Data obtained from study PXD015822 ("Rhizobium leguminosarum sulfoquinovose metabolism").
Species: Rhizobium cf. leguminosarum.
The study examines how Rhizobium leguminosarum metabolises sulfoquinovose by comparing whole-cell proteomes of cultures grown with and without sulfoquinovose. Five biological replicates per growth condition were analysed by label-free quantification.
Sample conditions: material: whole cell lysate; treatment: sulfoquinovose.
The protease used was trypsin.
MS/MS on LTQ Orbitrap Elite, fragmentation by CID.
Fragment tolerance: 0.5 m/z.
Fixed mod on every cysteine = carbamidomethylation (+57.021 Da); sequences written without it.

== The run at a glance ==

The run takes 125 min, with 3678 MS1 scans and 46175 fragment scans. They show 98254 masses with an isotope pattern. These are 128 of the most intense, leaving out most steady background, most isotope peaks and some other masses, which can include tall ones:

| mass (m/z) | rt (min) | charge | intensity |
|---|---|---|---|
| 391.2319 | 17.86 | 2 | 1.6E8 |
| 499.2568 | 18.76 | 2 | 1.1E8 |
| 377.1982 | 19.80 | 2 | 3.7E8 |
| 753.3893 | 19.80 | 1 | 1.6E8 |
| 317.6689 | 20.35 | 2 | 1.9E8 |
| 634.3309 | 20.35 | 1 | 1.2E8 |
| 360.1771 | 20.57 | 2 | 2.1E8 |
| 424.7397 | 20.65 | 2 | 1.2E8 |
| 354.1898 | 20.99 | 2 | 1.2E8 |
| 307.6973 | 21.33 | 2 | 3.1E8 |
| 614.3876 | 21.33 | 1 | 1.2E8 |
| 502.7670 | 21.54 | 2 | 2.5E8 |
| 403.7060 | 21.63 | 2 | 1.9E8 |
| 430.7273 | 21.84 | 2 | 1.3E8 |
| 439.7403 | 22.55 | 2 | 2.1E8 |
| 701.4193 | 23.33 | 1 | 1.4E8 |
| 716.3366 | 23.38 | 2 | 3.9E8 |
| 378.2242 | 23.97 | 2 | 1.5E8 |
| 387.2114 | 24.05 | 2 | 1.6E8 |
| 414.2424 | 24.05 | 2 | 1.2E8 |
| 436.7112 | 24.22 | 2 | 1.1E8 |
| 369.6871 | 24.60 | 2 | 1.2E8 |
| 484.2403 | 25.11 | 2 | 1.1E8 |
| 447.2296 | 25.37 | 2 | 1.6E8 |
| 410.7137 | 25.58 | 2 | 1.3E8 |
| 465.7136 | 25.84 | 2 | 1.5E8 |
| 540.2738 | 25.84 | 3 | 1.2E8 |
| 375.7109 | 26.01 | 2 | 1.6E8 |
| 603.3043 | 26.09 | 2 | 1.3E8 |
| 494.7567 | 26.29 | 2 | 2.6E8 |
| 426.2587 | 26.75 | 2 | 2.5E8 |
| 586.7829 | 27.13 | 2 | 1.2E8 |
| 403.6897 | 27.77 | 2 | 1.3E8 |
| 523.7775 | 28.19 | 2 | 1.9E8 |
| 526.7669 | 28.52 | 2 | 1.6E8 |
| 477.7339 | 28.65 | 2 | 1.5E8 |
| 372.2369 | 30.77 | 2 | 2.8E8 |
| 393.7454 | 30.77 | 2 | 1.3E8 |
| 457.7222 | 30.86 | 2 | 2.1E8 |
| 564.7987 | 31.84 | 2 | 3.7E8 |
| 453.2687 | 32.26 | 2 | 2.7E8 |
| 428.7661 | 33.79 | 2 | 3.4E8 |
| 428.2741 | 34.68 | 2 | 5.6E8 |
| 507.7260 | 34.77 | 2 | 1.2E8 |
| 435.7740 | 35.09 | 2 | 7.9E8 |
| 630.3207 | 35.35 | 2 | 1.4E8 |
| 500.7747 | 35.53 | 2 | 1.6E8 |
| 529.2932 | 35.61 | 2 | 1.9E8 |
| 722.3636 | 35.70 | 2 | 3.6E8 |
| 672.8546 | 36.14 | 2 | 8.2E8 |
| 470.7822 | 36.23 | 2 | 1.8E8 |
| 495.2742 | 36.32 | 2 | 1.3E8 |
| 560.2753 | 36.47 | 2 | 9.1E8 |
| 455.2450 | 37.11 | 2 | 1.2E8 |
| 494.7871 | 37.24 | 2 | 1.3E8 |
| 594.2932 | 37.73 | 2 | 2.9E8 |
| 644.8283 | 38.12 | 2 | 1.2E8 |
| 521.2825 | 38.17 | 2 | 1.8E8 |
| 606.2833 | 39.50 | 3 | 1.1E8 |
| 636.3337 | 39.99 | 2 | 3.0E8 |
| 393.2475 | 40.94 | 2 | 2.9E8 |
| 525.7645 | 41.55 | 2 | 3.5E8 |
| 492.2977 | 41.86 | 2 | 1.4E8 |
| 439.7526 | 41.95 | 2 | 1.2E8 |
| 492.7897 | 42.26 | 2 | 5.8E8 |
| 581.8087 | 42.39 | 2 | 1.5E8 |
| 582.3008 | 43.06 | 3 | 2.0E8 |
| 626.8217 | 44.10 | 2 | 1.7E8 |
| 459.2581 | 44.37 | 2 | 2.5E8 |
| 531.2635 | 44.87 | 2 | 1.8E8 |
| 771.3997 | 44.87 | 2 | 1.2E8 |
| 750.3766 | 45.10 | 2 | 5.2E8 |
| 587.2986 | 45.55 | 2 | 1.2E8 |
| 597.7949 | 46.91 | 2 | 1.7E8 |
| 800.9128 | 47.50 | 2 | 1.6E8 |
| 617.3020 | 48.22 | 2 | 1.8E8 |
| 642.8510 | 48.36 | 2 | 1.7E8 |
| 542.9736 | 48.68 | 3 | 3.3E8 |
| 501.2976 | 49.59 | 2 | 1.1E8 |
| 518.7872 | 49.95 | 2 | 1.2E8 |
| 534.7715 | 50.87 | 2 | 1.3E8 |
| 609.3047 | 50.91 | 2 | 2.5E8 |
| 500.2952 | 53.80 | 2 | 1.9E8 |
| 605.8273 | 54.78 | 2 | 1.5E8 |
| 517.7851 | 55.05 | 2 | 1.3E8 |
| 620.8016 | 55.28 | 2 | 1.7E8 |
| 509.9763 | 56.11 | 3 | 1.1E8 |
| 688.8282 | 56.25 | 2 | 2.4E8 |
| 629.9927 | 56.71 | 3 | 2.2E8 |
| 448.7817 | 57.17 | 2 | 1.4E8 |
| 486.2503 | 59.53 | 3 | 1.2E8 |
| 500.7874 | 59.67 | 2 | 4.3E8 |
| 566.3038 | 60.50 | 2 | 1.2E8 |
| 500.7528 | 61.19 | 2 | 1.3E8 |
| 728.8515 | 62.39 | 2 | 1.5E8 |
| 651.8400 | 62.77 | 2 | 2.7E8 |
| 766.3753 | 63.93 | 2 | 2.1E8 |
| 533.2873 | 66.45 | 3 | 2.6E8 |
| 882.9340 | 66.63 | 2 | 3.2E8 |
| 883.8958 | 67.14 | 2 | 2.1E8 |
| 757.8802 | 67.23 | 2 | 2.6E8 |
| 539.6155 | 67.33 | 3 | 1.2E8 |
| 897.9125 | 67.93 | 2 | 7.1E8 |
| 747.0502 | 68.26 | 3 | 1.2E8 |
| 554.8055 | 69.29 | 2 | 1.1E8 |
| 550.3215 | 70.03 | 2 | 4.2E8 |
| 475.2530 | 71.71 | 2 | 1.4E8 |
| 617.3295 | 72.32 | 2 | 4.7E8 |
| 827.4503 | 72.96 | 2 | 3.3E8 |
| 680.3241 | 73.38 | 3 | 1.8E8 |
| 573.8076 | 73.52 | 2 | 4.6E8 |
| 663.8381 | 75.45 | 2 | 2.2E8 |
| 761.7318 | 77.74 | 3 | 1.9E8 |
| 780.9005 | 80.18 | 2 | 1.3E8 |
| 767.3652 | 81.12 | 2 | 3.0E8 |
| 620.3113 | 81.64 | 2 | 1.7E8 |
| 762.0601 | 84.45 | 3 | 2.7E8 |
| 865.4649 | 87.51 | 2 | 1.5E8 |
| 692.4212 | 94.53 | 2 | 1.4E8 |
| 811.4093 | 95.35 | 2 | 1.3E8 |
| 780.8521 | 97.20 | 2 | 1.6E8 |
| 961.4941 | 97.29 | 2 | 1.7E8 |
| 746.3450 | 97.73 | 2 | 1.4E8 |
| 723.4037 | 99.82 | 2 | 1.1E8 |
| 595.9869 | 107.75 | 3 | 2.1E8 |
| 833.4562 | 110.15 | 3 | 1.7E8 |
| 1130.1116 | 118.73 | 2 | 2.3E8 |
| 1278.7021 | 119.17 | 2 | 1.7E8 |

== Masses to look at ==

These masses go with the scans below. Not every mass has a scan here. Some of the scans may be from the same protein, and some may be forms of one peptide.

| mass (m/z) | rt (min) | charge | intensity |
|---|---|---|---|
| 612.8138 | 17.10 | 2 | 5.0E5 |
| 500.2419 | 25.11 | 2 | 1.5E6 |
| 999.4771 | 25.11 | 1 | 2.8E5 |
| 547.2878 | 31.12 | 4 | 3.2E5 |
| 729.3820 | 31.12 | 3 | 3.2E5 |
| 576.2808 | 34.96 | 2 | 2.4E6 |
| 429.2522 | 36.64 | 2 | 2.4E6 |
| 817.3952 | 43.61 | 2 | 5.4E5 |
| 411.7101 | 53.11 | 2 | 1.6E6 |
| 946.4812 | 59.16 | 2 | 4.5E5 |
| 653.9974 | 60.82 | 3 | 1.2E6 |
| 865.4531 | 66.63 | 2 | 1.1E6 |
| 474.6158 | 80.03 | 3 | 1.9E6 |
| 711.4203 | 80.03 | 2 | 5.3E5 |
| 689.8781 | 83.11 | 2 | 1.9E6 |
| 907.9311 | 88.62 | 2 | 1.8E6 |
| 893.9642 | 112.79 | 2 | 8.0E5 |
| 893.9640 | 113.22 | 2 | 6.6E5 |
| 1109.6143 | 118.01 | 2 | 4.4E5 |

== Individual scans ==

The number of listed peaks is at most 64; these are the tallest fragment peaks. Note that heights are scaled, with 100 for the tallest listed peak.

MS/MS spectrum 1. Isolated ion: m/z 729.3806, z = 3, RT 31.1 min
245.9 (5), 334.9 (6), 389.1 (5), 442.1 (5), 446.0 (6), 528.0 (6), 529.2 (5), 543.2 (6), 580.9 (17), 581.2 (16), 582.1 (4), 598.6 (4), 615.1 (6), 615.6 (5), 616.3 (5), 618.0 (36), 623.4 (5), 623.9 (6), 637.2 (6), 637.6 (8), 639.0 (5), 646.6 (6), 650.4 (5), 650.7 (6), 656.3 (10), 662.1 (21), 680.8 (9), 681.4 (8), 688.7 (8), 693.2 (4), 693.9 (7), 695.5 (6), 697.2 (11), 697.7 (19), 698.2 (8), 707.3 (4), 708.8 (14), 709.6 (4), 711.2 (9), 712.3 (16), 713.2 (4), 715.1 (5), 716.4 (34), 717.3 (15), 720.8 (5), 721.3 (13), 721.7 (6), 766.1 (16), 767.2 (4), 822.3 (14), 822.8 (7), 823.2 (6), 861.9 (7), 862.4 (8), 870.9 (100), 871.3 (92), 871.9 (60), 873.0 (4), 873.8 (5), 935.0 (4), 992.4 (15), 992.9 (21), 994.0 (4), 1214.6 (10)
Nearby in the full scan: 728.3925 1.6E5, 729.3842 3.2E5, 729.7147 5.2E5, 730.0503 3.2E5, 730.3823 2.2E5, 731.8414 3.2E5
Peak labels: y4 = 442.1 | y17+++ = 581.2 | y12++ = 637.6 | b6 or y6 = 656.3 | b13++ or y19+++ = 662.1 | y13++ = 680.8 | y14++ = 716.4 | b14-H2O++ = 721.3 | y15++ or b15++ = 766.1 | b16++ or y16++ = 822.3 | y17-NH3++ or y17-H2O++ = 862.4 | y17++ = 870.9 | y18++ = 935.0 | y19++ = 992.9
Sequences that fit: {"TTDQPLVASHSNAHALTPVAR": "firm, 99%"}
From: a variant or close relative of Peptidase (GUK36_22335, A0A6P0DIP2, Rhizobium leguminosarum)

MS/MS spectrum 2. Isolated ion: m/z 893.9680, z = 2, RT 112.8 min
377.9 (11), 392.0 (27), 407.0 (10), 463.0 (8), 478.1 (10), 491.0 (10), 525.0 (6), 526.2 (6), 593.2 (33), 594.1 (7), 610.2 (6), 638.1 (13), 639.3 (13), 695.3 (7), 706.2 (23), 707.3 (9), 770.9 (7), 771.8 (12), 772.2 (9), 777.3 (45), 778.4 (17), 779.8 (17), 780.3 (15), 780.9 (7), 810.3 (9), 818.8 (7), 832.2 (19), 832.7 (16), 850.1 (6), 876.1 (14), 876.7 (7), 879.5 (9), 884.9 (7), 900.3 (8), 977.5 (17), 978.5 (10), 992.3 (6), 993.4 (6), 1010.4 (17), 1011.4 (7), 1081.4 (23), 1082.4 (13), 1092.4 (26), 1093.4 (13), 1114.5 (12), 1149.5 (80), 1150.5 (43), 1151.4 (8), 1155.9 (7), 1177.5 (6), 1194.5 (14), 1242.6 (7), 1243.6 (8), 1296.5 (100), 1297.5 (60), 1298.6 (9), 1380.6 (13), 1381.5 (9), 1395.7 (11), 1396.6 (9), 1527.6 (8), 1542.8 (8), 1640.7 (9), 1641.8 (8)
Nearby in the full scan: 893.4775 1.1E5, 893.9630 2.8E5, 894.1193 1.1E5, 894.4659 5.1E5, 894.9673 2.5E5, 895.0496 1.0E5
Peak labels: b3 = 392.0 | y3 = 407.0 | y4 = 478.1 | b4 = 491.0 | y5 = 593.2 | y5 isotope = 594.1 | a5 = 610.2 | b5 = 638.1 | b6 = 695.3 | y6 = 706.2 | y6 isotope = 707.3 | y14-H2O++ = 770.9 | y7 = 777.3 | y7 isotope = 778.4 | y14++ = 779.8 | b7 = 810.3 | precursor-H2O++ = 884.9 | y9 = 977.5 | y9 isotope = 978.5 | b9-H2O = 992.3 | b9-NH3 = 993.4 | b9 = 1010.4 | b9 isotope = 1011.4 | b10 = 1081.4 | b10 isotope = 1082.4 | y10 = 1092.4 | y10 isotope = 1093.4 | y11 = 1149.5 | y11 isotope = 1150.5 | b11-NH3 = 1177.5 | b11 = 1194.5 | y12 = 1296.5 | y12 isotope = 1297.5 | b13 = 1380.6 | b13 isotope = 1381.5 | y13 = 1395.7 | y13 isotope = 1396.6 | b14 = 1527.6 | b15 = 1640.7 | b15 isotope = 1641.8
Sequences that fit: {"IDYVFGDSLALDAFLK": "firm, 99%"}
From: Transporter substrate-binding domain-containing protein (GR257_30625, A0A7K3VRL9, Rhizobium leguminosarum)

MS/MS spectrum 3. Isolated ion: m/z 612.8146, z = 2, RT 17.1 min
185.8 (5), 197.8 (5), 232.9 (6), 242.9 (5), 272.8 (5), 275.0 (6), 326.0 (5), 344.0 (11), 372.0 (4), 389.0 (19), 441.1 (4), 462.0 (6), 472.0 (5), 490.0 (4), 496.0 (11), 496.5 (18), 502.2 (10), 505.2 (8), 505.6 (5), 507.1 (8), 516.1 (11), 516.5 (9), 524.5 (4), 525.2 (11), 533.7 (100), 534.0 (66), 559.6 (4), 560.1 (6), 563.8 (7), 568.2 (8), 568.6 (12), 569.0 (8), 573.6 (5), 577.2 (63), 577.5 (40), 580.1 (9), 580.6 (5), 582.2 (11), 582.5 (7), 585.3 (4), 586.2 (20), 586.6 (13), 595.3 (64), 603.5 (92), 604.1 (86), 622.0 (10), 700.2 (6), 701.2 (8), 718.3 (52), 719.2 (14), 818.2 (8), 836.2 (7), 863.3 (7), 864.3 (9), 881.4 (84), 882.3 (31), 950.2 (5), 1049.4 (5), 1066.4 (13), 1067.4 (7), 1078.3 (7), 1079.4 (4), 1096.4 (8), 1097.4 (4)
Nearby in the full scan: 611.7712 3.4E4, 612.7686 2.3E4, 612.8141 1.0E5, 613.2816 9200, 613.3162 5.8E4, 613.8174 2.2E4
Peak labels: y2 = 275.0 | b4-H2O = 326.0 | b4 = 344.0 | y3-NH3 = 372.0 | y3 = 389.0 | y7++ = 441.1 | b5-NH3 = 490.0 | y4 = 502.2 | y8++ = 505.2 | b5 = 507.1 | y9++ = 533.7 | y10++ = 577.2 | y5-H2O = 585.3 | y5-NH3 = 586.2 | precursor-H2O++ = 603.5 | b6 = 622.0 | y6-H2O = 700.2 | y6-NH3 = 701.2 | y6 = 718.3 | y6 isotope = 719.2 | b8-H2O = 818.2 | b8 = 836.2 | y7-H2O = 863.3 | y7-NH3 = 864.3 | y7 = 881.4 | y7 isotope = 882.3 | b9 = 950.2 | y9-NH3 = 1049.4 | y9 = 1066.4 | y9 isotope = 1067.4 | b10 = 1078.3 | b10 isotope = 1079.4
Sequences that fit: {"ASGQYDTINKK": "firm, 99%"}
From: a variant or close relative of Transporter substrate-binding domain-containing protein (GR257_30625, A0A7K3VRL9, Rhizobium leguminosarum)

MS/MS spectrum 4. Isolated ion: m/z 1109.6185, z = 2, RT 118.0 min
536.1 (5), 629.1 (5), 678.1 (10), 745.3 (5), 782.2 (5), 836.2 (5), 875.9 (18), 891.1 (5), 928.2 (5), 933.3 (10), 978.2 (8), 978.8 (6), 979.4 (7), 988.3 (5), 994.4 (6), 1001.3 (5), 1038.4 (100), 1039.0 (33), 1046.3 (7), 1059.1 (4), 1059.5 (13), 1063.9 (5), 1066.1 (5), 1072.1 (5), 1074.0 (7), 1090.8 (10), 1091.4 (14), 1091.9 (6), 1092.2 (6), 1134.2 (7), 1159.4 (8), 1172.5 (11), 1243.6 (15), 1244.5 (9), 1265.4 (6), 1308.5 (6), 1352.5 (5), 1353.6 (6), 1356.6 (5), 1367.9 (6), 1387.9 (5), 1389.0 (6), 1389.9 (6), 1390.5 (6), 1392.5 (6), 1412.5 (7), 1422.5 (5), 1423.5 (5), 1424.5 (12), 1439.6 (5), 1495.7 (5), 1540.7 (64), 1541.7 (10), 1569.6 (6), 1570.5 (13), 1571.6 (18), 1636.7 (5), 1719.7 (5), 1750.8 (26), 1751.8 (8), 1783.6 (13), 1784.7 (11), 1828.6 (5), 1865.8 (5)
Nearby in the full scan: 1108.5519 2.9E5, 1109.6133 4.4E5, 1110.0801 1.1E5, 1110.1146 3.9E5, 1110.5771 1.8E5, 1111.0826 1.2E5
Peak labels: b7 = 678.1 | y7 = 745.3 | y17++ = 875.9 | y18++ = 933.3 | y9 = 988.3 | y20++ = 1038.4 | b11 = 1046.3 | y10 = 1059.5 | y21++ = 1074.0 | b12 = 1159.4 | y11 = 1172.5 | y12 = 1243.6 | y12 isotope = 1244.5 | y13 = 1356.6 | y15 = 1540.7 | y15 isotope = 1541.7 | y17 = 1750.8 | y17 isotope = 1751.8 | y18 = 1865.8
Sequences that fit: {"AAPLDPLPSLAIANEMAAIALR": "firm, 99%"}
From: Peptidase (GUK36_22335, A0A6P0DIP2, Rhizobium leguminosarum)

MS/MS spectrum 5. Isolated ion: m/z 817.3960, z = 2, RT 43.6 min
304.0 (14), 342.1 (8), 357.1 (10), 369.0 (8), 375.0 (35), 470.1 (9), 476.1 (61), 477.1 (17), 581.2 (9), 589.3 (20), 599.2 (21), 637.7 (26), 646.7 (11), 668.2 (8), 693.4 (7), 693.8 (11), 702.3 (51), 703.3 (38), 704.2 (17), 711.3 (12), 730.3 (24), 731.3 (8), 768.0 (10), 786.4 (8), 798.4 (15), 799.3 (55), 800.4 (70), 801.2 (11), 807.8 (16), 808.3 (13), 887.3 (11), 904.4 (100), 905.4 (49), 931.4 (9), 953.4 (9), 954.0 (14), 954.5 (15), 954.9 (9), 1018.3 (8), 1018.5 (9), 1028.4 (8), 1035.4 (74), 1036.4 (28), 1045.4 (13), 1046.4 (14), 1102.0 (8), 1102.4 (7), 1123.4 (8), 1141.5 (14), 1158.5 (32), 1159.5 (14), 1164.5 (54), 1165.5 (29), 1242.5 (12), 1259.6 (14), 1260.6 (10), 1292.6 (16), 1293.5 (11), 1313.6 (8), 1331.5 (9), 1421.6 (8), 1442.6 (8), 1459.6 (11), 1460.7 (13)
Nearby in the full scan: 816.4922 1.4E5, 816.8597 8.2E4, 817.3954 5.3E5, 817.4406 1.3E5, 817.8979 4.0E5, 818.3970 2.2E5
Peak labels: y2 = 304.0 | b3 = 342.1 | y3 = 375.0 | b4 = 470.1 | y4 = 476.1 | y4 isotope = 477.1 | b5-H2O = 581.2 | y5 = 589.3 | b5 = 599.2 | y11++ = 646.7 | a6 or y12-H2O++ = 702.3 | y12++ = 711.3 | b6 = 730.3 | b6 isotope = 731.3 | y13++ = 768.0 | b7-H2O = 799.3 | y7-NH3 or b7-NH3 = 800.4 | precursor-H2O++ = 808.3 | y8-NH3 = 887.3 | y8 = 904.4 | y8 isotope = 905.4 | b8 = 931.4 | y9-NH3 = 1018.3 | b9-NH3 = 1028.4 | y9 = 1035.4 | y9 isotope = 1036.4 | b9 = 1045.4 | b10-NH3 = 1141.5 | b10 = 1158.5 | b10 isotope = 1159.5 | y10 = 1164.5 | y10 isotope = 1165.5 | b11-NH3 = 1242.5 | b11 = 1259.6 | b11 isotope = 1260.6 | y11 = 1292.6 | y11 isotope = 1293.5 | b12-NH3 = 1313.6 | y12 = 1421.6 | b13-NH3 = 1442.6 | b13 = 1459.6 | b13 isotope = 1460.7
Sequences that fit: {"VLEQEMSNNLTAER": "firm, 99%"}
From: Flagellar biosynthesis protein FliO (A4U53_18665, A0A179BU45, Rhizobium leguminosarum)

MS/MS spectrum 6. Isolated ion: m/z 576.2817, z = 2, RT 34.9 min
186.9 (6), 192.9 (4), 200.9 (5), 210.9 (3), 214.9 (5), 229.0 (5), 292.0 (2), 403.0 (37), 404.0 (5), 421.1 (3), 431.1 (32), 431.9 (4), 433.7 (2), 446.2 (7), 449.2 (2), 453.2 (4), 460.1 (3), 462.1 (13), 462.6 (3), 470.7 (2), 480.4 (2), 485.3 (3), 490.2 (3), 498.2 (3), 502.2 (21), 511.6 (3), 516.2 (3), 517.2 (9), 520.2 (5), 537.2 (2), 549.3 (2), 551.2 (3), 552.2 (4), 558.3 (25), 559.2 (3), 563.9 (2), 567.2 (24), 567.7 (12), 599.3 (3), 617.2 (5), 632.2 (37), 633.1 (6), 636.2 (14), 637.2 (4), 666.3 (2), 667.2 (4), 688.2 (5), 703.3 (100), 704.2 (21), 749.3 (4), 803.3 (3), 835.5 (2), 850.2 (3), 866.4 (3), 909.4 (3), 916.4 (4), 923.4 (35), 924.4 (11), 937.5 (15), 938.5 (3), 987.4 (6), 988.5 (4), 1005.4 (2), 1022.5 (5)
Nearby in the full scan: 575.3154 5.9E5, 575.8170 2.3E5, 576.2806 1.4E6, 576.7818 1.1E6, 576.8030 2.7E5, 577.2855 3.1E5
Peak labels: b2 = 229.0 | a4 = 421.1 | b4-H2O = 431.1 | b4-H2O isotope = 431.9 | y8++ = 433.7 | y4 = 446.2 | b4 = 449.2 | y9++ = 462.1 | b5-H2O = 502.2 | y5 = 517.2 | b5 = 520.2 | precursor-H2O++ = 567.2 | b6-H2O = 617.2 | y6 = 632.2 | y6 isotope = 633.1 | b7-H2O = 688.2 | y7 = 703.3 | y7 isotope = 704.2 | b8-H2O = 803.3 | y8 = 866.4 | b9-H2O = 916.4 | y9 = 923.4 | y9 isotope = 924.4 | b10-H2O = 987.4 | b10-H2O isotope = 988.5 | y10 = 1022.5
Sequences that fit: {"EVGYADADLAK": "firm, 99%"}
From: Peptidase (GUK36_22335, A0A6P0DIP2, Rhizobium leguminosarum)

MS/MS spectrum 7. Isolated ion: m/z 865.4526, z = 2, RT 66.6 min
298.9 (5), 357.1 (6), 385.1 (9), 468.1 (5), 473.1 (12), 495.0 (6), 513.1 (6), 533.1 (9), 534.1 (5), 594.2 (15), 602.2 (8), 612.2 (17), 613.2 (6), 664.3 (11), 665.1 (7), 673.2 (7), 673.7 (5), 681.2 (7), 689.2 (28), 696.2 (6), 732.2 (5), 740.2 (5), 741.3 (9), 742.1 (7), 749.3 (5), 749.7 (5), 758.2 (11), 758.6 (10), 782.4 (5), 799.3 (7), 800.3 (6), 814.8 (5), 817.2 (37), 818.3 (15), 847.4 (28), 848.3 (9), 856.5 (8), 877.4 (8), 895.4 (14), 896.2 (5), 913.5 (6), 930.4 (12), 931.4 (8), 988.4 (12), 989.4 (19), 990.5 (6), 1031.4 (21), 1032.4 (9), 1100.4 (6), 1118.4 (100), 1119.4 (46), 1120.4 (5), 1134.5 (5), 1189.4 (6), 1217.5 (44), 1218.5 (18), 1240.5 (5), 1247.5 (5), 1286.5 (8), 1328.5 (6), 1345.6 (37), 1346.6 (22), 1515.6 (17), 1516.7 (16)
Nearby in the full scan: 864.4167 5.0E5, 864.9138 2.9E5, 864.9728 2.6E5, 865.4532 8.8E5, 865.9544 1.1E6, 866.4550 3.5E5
Peak labels: a4 = 357.1 | b4 = 385.1 | y3 = 473.1 | b5 = 513.1 | b6-H2O = 594.2 | y4 = 602.2 | b6 = 612.2 | b6 isotope = 613.2 | y11-H2O++ = 664.3 | y11++ = 673.2 | b7-H2O = 681.2 | y5 = 689.2 | y13-H2O++ = 749.3 | y13++ = 758.2 | b8-H2O = 782.4 | y6-H2O = 799.3 | y14++ = 814.8 | y6 = 817.2 | y6 isotope = 818.3 | precursor-H2O++ = 856.5 | b9-H2O = 895.4 | b9-H2O isotope = 896.2 | b9 = 913.5 | y7 = 930.4 | y7 isotope = 931.4 | y8 = 1031.4 | y8 isotope = 1032.4 | y9-H2O = 1100.4 | y9 = 1118.4 | y9 isotope = 1119.4 | y10 = 1217.5 | y10 isotope = 1218.5 | b12-NH3 = 1240.5 | y11-NH3 = 1328.5 | y11 = 1345.6 | y11 isotope = 1346.6 | y13 = 1515.6 | y13 isotope = 1516.7
Sequences that fit: {"TIGIQVSTIQSEYYK": "firm, 99%"}
From: Transporter substrate-binding domain-containing protein (GR257_30625, A0A7K3VRL9, Rhizobium leguminosarum)

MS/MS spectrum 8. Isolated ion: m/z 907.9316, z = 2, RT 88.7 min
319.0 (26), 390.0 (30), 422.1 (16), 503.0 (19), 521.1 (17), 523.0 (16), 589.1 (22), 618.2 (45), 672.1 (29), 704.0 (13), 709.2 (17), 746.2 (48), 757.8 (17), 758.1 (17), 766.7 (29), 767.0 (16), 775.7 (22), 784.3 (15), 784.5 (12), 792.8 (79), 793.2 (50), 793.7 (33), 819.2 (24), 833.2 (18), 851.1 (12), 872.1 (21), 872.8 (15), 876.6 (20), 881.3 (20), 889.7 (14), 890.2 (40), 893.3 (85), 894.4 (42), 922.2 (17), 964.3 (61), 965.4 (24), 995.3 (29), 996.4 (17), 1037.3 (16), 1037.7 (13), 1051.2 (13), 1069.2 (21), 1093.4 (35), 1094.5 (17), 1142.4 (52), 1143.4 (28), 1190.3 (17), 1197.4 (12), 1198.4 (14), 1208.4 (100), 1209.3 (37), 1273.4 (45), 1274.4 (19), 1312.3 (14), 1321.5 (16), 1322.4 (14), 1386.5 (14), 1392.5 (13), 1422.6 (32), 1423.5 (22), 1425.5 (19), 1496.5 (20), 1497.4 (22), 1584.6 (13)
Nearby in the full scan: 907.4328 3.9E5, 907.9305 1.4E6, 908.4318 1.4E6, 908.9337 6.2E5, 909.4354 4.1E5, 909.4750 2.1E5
Peak labels: y3 = 319.0 | y4 = 390.0 | y5 = 503.0 | b5-H2O = 589.1 | y6 = 618.2 | y7 = 746.2 | y14++ = 775.7 | b7-H2O = 833.2 | y8 = 893.3 | y8 isotope = 894.4 | b8 = 922.2 | y9 = 964.3 | y9 isotope = 965.4 | b9 = 1069.2 | y10 = 1093.4 | y10 isotope = 1094.5 | y11-H2O = 1190.3 | b10 = 1197.4 | y11 = 1208.4 | y11 isotope = 1209.3 | b11 = 1312.3 | y12 = 1321.5 | y12 isotope = 1322.4 | y13 = 1422.6 | y13 isotope = 1423.5 | b12 = 1425.5 | b13 = 1496.5 | b13 isotope = 1497.4
Sequences that fit: {"TYQTLDEAFQDLASGR": "firm, 99%"}
From: Transporter substrate-binding domain-containing protein (GR257_30625, A0A7K3VRL9, Rhizobium leguminosarum)

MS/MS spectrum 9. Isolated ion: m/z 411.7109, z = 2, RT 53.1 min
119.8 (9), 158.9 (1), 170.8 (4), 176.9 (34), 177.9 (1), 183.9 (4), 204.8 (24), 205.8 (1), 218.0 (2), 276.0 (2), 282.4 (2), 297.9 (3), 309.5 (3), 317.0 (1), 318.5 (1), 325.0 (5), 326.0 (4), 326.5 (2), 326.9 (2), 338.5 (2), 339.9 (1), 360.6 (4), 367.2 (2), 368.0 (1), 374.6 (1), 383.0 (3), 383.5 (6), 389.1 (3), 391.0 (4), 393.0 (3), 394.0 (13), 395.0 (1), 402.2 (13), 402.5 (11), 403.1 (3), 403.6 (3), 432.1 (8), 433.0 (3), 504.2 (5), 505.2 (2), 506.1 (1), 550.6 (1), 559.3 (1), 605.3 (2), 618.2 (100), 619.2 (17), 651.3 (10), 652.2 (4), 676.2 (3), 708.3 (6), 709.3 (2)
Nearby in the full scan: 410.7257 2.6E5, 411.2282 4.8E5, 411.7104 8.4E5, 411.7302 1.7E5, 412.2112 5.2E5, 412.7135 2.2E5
Peak labels: imm(F) = 119.8 | a2 = 176.9 | b2 = 204.8 | y5++ = 309.5 | y6++ = 383.0 | b3 = 391.0 | precursor-H2O++ = 402.5 | y4 = 432.1 | y4 isotope = 433.0 | y5 = 618.2 | y5 isotope = 619.2 | b6 = 676.2
Sequences that fit: {"GFWDVAK": "firm, 99%"}
From: Peptidase (GUK36_22335, A0A6P0DIP2, Rhizobium leguminosarum)

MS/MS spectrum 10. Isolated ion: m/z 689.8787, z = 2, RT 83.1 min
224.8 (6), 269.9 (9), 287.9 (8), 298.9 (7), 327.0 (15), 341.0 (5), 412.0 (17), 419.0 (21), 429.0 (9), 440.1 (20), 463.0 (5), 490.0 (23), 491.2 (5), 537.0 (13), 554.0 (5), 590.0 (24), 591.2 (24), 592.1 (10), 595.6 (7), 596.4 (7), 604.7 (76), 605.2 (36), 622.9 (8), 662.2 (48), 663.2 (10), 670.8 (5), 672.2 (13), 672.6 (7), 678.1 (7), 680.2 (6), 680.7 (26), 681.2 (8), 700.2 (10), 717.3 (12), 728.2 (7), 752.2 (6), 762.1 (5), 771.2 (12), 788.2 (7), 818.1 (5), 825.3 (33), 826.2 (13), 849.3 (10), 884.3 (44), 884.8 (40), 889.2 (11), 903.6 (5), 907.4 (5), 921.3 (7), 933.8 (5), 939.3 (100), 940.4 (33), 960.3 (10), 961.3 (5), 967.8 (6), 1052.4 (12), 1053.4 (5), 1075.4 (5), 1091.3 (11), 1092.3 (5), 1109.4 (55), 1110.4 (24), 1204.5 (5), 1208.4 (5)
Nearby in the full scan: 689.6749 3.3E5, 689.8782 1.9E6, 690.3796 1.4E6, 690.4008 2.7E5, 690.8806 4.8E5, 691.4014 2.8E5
Peak labels: b3 = 269.9 | y2 = 287.9 | a4 = 298.9 | b4 = 327.0 | a5 = 412.0 | y3 = 419.0 | b5 = 440.1 | y4 = 490.0 | y4 isotope = 491.2 | y5 = 591.2 | y5 isotope = 592.1 | y11++ = 604.7 | y6 = 662.2 | y6 isotope = 663.2 | precursor-H2O++ = 680.7 | b7-NH3 = 700.2 | b7 = 717.3 | b8-NH3 = 771.2 | b8 = 788.2 | y7 = 825.3 | y7 isotope = 826.2 | b9 = 889.2 | y8-H2O = 921.3 | y8 = 939.3 | y8 isotope = 940.4 | b10 = 960.3 | b10 isotope = 961.3 | y9 = 1052.4 | y9 isotope = 1053.4 | b11 = 1091.3 | y10 = 1109.4 | y10 isotope = 1110.4 | b12 = 1204.5 | y11 = 1208.4
Sequences that fit: {"GLVGINYATAMLR": "firm, 99%"}
From: Peptidase (GUK36_22335, A0A6P0DIP2, Rhizobium leguminosarum)

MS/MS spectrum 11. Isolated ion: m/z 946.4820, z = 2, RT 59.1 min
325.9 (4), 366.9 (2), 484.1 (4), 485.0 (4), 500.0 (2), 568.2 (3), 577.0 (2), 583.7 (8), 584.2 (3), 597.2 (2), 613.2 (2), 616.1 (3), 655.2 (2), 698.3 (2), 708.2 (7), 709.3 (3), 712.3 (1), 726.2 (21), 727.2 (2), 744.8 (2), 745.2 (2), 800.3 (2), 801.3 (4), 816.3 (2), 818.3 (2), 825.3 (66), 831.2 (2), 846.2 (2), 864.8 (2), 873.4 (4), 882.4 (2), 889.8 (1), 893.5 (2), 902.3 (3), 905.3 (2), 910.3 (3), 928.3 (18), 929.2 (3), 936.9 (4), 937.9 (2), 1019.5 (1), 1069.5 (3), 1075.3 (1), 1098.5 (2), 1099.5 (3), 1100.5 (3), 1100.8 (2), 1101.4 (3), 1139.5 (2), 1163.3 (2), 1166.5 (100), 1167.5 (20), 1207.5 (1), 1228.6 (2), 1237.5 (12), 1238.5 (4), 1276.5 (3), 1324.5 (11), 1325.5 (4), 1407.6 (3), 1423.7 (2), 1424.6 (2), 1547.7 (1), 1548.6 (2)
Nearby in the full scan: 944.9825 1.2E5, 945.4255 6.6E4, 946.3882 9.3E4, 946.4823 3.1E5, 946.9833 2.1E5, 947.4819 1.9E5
Peak labels: y5 = 485.0 | b5 = 568.2 | y11++ = 583.7 | y6 = 616.1 | b6 = 655.2 | b7-H2O = 708.2 | b7-H2O isotope = 709.3 | b7 = 726.2 | y16-H2O++ = 816.3 | y16++ = 825.3 | y8 = 873.4 | b9-H2O = 902.3 | b10 = 1019.5 | y10 = 1069.5 | y11 = 1166.5 | y11 isotope = 1167.5 | y12 = 1237.5 | y12 isotope = 1238.5 | b12 = 1276.5 | y13 = 1324.5 | y13 isotope = 1325.5 | b13 = 1407.6 | y14 = 1423.7 | y14 isotope = 1424.6
Sequences that fit: {"IEPEVSAPPVQEMPAAAR": "firm, 99%"}
From: Flagellar biosynthesis protein FliO (A4U53_18665, A0A179BU45, Rhizobium leguminosarum)

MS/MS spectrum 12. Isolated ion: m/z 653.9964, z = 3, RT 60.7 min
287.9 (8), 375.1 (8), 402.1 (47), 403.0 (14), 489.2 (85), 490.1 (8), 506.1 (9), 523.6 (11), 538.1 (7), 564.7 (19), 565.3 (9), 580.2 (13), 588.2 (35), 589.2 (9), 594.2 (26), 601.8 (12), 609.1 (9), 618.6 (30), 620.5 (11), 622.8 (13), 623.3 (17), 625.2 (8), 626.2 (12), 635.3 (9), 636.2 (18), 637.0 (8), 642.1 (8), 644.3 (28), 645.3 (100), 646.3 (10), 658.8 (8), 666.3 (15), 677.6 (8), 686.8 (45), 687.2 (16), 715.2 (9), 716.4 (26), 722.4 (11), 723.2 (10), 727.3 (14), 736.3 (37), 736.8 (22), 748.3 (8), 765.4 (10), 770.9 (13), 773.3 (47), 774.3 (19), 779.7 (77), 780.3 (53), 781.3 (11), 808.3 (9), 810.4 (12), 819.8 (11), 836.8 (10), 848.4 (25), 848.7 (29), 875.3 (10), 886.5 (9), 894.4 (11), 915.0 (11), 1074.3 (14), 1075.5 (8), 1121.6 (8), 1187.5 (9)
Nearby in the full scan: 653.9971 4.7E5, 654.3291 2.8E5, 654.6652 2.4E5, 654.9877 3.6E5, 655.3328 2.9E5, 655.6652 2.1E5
Peak labels: y2 = 287.9 | a4 = 375.1 | y4 = 402.1 | y5 = 489.2 | y5 isotope = 490.1 | b10++ = 538.1 | y12++ = 564.7 | y6 = 588.2 | b11++ = 594.2 | b12++ = 622.8 | y7 = 645.3 | y7 isotope = 646.3 | b14++ or y14++ = 686.8 | y8 = 716.4 | b15-H2O++ = 727.3 | b15++ = 736.3 | y9 = 773.3 | y9 isotope = 774.3 | b16++ = 780.3 | b17++ = 808.3 | b18++ = 836.8 | y10 or y18++ = 886.5 | y19++ = 915.0 | b10 = 1074.3 | b10 isotope = 1075.5 | b11 = 1187.5
Sequences that fit: {"MGDVADDKEILGAGVSGGLR": "firm, 99%"}
From: Transporter substrate-binding domain-containing protein (GR257_30625, A0A7K3VRL9, Rhizobium leguminosarum)

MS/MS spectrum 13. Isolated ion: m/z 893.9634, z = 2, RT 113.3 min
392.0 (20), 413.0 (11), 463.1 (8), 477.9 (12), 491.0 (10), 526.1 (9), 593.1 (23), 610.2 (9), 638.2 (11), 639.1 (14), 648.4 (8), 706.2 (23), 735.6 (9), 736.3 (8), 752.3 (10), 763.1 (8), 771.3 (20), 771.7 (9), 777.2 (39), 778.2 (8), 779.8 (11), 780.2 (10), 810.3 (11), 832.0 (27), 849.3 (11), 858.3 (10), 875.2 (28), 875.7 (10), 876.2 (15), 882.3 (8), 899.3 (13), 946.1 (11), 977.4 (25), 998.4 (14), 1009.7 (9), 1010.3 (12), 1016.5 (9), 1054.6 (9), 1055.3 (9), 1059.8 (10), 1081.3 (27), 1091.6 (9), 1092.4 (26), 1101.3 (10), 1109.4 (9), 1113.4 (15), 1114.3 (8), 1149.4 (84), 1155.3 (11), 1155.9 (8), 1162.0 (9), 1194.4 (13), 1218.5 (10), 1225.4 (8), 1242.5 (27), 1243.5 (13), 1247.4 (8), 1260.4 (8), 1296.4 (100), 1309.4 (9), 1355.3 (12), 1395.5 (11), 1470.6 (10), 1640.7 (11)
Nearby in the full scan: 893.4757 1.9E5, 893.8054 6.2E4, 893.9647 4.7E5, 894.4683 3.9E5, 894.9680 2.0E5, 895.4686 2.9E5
Same precursor as scan 2. Shared peaks include that scan's y6, y7, y9, y10, y11, y12, y13 and y14++.
Peak labels: b3 = 392.0 | a4 = 463.1 | b4 = 491.0 | y5 = 593.1 | a5 = 610.2 | b5 = 638.2 | y6 = 706.2 | y7 = 777.2 | y7 isotope = 778.2 | y14++ = 779.8 | b7 = 810.3 | y9 = 977.4 | b9 = 1010.3 | b10 = 1081.3 | y10 = 1092.4 | y11 = 1149.4 | b11 = 1194.4 | y12 = 1296.4 | b12 = 1309.4 | y13 = 1395.5 | b15 = 1640.7
Sequences that fit: {"IDYVFGDSLALDAFLK": "firm, 99%"}
From: Transporter substrate-binding domain-containing protein (GR257_30625, A0A7K3VRL9, Rhizobium leguminosarum)

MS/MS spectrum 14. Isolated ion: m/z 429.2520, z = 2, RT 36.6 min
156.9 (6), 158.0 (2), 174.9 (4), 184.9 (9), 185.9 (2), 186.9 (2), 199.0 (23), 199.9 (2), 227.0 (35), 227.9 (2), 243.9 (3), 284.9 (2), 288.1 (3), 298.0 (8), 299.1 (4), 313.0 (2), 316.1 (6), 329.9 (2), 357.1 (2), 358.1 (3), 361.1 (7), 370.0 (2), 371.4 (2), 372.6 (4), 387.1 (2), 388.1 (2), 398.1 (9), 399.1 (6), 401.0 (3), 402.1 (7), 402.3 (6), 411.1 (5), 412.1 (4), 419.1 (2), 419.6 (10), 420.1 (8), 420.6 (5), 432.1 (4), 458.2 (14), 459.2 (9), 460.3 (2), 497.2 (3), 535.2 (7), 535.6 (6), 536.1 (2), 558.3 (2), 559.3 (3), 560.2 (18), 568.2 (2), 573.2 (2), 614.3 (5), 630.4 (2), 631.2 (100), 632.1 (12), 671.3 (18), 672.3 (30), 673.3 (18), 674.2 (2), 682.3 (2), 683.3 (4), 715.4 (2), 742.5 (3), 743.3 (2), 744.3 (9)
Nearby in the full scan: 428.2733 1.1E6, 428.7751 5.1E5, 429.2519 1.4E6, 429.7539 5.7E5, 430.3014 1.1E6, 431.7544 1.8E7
Peak labels: a2 = 199.0 | b2 = 227.0 | b3 = 298.0 | y5++ = 316.1 | y2 = 361.1 | precursor-H2O++ = 420.1 | y3 = 432.1 | b5 = 497.2 | y4 = 560.2 | y5-NH3 = 614.3 | y5 = 631.2 | y5 isotope = 632.1 | b6 = 683.3 | y6 = 744.3
Sequences that fit: {"ILAQAWR": "firm, 98%"}
From: Peptidase (GUK36_22335, A0A6P0DIP2, Rhizobium leguminosarum)

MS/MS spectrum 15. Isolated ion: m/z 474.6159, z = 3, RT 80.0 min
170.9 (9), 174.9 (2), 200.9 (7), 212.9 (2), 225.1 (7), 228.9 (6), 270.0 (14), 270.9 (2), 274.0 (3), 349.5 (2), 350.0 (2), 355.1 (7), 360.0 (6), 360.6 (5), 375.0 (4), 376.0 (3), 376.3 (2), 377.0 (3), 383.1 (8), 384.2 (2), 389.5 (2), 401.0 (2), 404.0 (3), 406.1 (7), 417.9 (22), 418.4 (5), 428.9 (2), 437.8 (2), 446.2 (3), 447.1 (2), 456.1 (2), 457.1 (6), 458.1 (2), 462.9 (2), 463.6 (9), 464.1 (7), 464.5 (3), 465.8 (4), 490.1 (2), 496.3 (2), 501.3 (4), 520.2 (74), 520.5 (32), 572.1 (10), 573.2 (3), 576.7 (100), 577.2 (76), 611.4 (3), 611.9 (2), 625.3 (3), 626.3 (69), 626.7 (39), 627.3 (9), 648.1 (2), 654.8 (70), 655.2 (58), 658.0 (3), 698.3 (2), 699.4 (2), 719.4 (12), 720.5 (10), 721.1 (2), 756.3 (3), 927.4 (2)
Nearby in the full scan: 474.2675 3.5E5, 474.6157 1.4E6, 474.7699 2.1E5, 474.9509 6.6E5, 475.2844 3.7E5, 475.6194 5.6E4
Peak labels: b2 = 170.9 | b3 = 270.0 | y3-NH3 = 360.0 | b4 = 383.1 | b4 isotope = 384.2 | y7++ = 406.1 | y11+++ = 417.9 | y8++ = 463.6 | y4 = 490.1 | b5 = 496.3 | y9++ = 520.2 | y10++ = 576.7 | b6 = 611.4 | y11++ = 626.3 | y12++ = 654.8 | y6 = 698.3
Sequences that fit: {"LGVLIDLAHITEK": "firm, 98%"}
From: Peptidase (GUK36_22335, A0A6P0DIP2, Rhizobium leguminosarum)

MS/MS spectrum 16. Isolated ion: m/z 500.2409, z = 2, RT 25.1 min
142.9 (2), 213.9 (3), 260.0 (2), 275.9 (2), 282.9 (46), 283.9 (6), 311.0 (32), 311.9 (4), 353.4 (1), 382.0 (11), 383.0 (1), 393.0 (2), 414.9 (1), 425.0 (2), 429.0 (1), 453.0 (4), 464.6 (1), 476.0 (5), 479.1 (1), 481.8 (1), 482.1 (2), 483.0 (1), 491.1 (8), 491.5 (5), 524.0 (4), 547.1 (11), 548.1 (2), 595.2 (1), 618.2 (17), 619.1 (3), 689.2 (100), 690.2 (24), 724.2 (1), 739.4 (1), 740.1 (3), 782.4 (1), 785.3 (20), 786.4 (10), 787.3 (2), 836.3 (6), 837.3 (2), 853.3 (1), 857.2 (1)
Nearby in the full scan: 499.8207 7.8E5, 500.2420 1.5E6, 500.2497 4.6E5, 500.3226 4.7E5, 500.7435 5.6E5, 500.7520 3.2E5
Peak labels: a2 = 282.9 | b2 = 311.0 | b3 = 382.0 | b3 isotope = 383.0 | a4 = 425.0 | b4 = 453.0 | y4 = 476.0 | precursor-H2O++ = 491.1 | b5 = 524.0 | y5 = 547.1 | y5 isotope = 548.1 | b6 = 595.2 | y6 = 618.2 | y6 isotope = 619.1 | y7 = 689.2 | y7 isotope = 690.2 | b7 = 724.2 | y8 = 836.3 | y8 isotope = 837.3
Sequences that fit: {"YFAAAAEEK": "firm, 99%"}
From: Transporter substrate-binding domain-containing protein (GR257_30625, A0A7K3VRL9, Rhizobium leguminosarum)

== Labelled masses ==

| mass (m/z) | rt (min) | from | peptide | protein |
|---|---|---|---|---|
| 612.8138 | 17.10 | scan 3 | ASGQYDTINKK | a variant or close relative of Transporter substrate-binding domain-containing protein (A0A7K3VRL9) |
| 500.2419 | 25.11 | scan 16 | YFAAAAEEK | Transporter substrate-binding domain-containing protein (A0A7K3VRL9) |
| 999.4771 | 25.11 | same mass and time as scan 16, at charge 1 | YFAAAAEEK | Transporter substrate-binding domain-containing protein (A0A7K3VRL9) |
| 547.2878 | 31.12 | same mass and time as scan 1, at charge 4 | TTDQPLVASHSNAHALTPVAR | a variant or close relative of Peptidase (A0A6P0DIP2) |
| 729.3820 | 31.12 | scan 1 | TTDQPLVASHSNAHALTPVAR | a variant or close relative of Peptidase (A0A6P0DIP2) |
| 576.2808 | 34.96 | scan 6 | EVGYADADLAK | Peptidase (A0A6P0DIP2) |
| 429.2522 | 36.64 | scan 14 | ILAQAWR | Peptidase (A0A6P0DIP2) |
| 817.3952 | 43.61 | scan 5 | VLEQEMSNNLTAER | Flagellar biosynthesis protein FliO (A0A179BU45) |
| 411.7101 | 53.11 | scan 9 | GFWDVAK | Peptidase (A0A6P0DIP2) |
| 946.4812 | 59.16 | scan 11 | IEPEVSAPPVQEMPAAAR | Flagellar biosynthesis protein FliO (A0A179BU45) |
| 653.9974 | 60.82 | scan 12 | MGDVADDKEILGAGVSGGLR | Transporter substrate-binding domain-containing protein (A0A7K3VRL9) |
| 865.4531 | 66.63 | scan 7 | TIGIQVSTIQSEYYK | Transporter substrate-binding domain-containing protein (A0A7K3VRL9) |
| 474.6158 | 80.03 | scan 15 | LGVLIDLAHITEK | Peptidase (A0A6P0DIP2) |
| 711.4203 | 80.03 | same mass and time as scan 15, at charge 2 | LGVLIDLAHITEK | Peptidase (A0A6P0DIP2) |
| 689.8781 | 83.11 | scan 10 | GLVGINYATAMLR | Peptidase (A0A6P0DIP2) |
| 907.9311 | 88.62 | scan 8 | TYQTLDEAFQDLASGR | Transporter substrate-binding domain-containing protein (A0A7K3VRL9) |
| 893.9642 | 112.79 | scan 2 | IDYVFGDSLALDAFLK | Transporter substrate-binding domain-containing protein (A0A7K3VRL9) |
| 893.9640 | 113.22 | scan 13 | IDYVFGDSLALDAFLK | Transporter substrate-binding domain-containing protein (A0A7K3VRL9) |
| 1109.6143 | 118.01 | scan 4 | AAPLDPLPSLAIANEMAAIALR | Peptidase (A0A6P0DIP2) |

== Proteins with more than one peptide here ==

- Scans 1, 4, 6, 9, 10, 14 and 15: 7 peptides of Peptidase (GUK36_22335, A0A6P0DIP2, Rhizobium leguminosarum) or of its close relatives.
- Scans 2, 3, 7, 8, 12, 13 and 16: 6 peptides of Transporter substrate-binding domain-containing protein (GR257_30625, A0A7K3VRL9, Rhizobium leguminosarum) or of its close relatives.
- Scans 5 and 11: 2 peptides of Flagellar biosynthesis protein FliO (A4U53_18665, A0A179BU45, Rhizobium leguminosarum). These scans cover residues 251-268 and 293-306 of its 360 residues.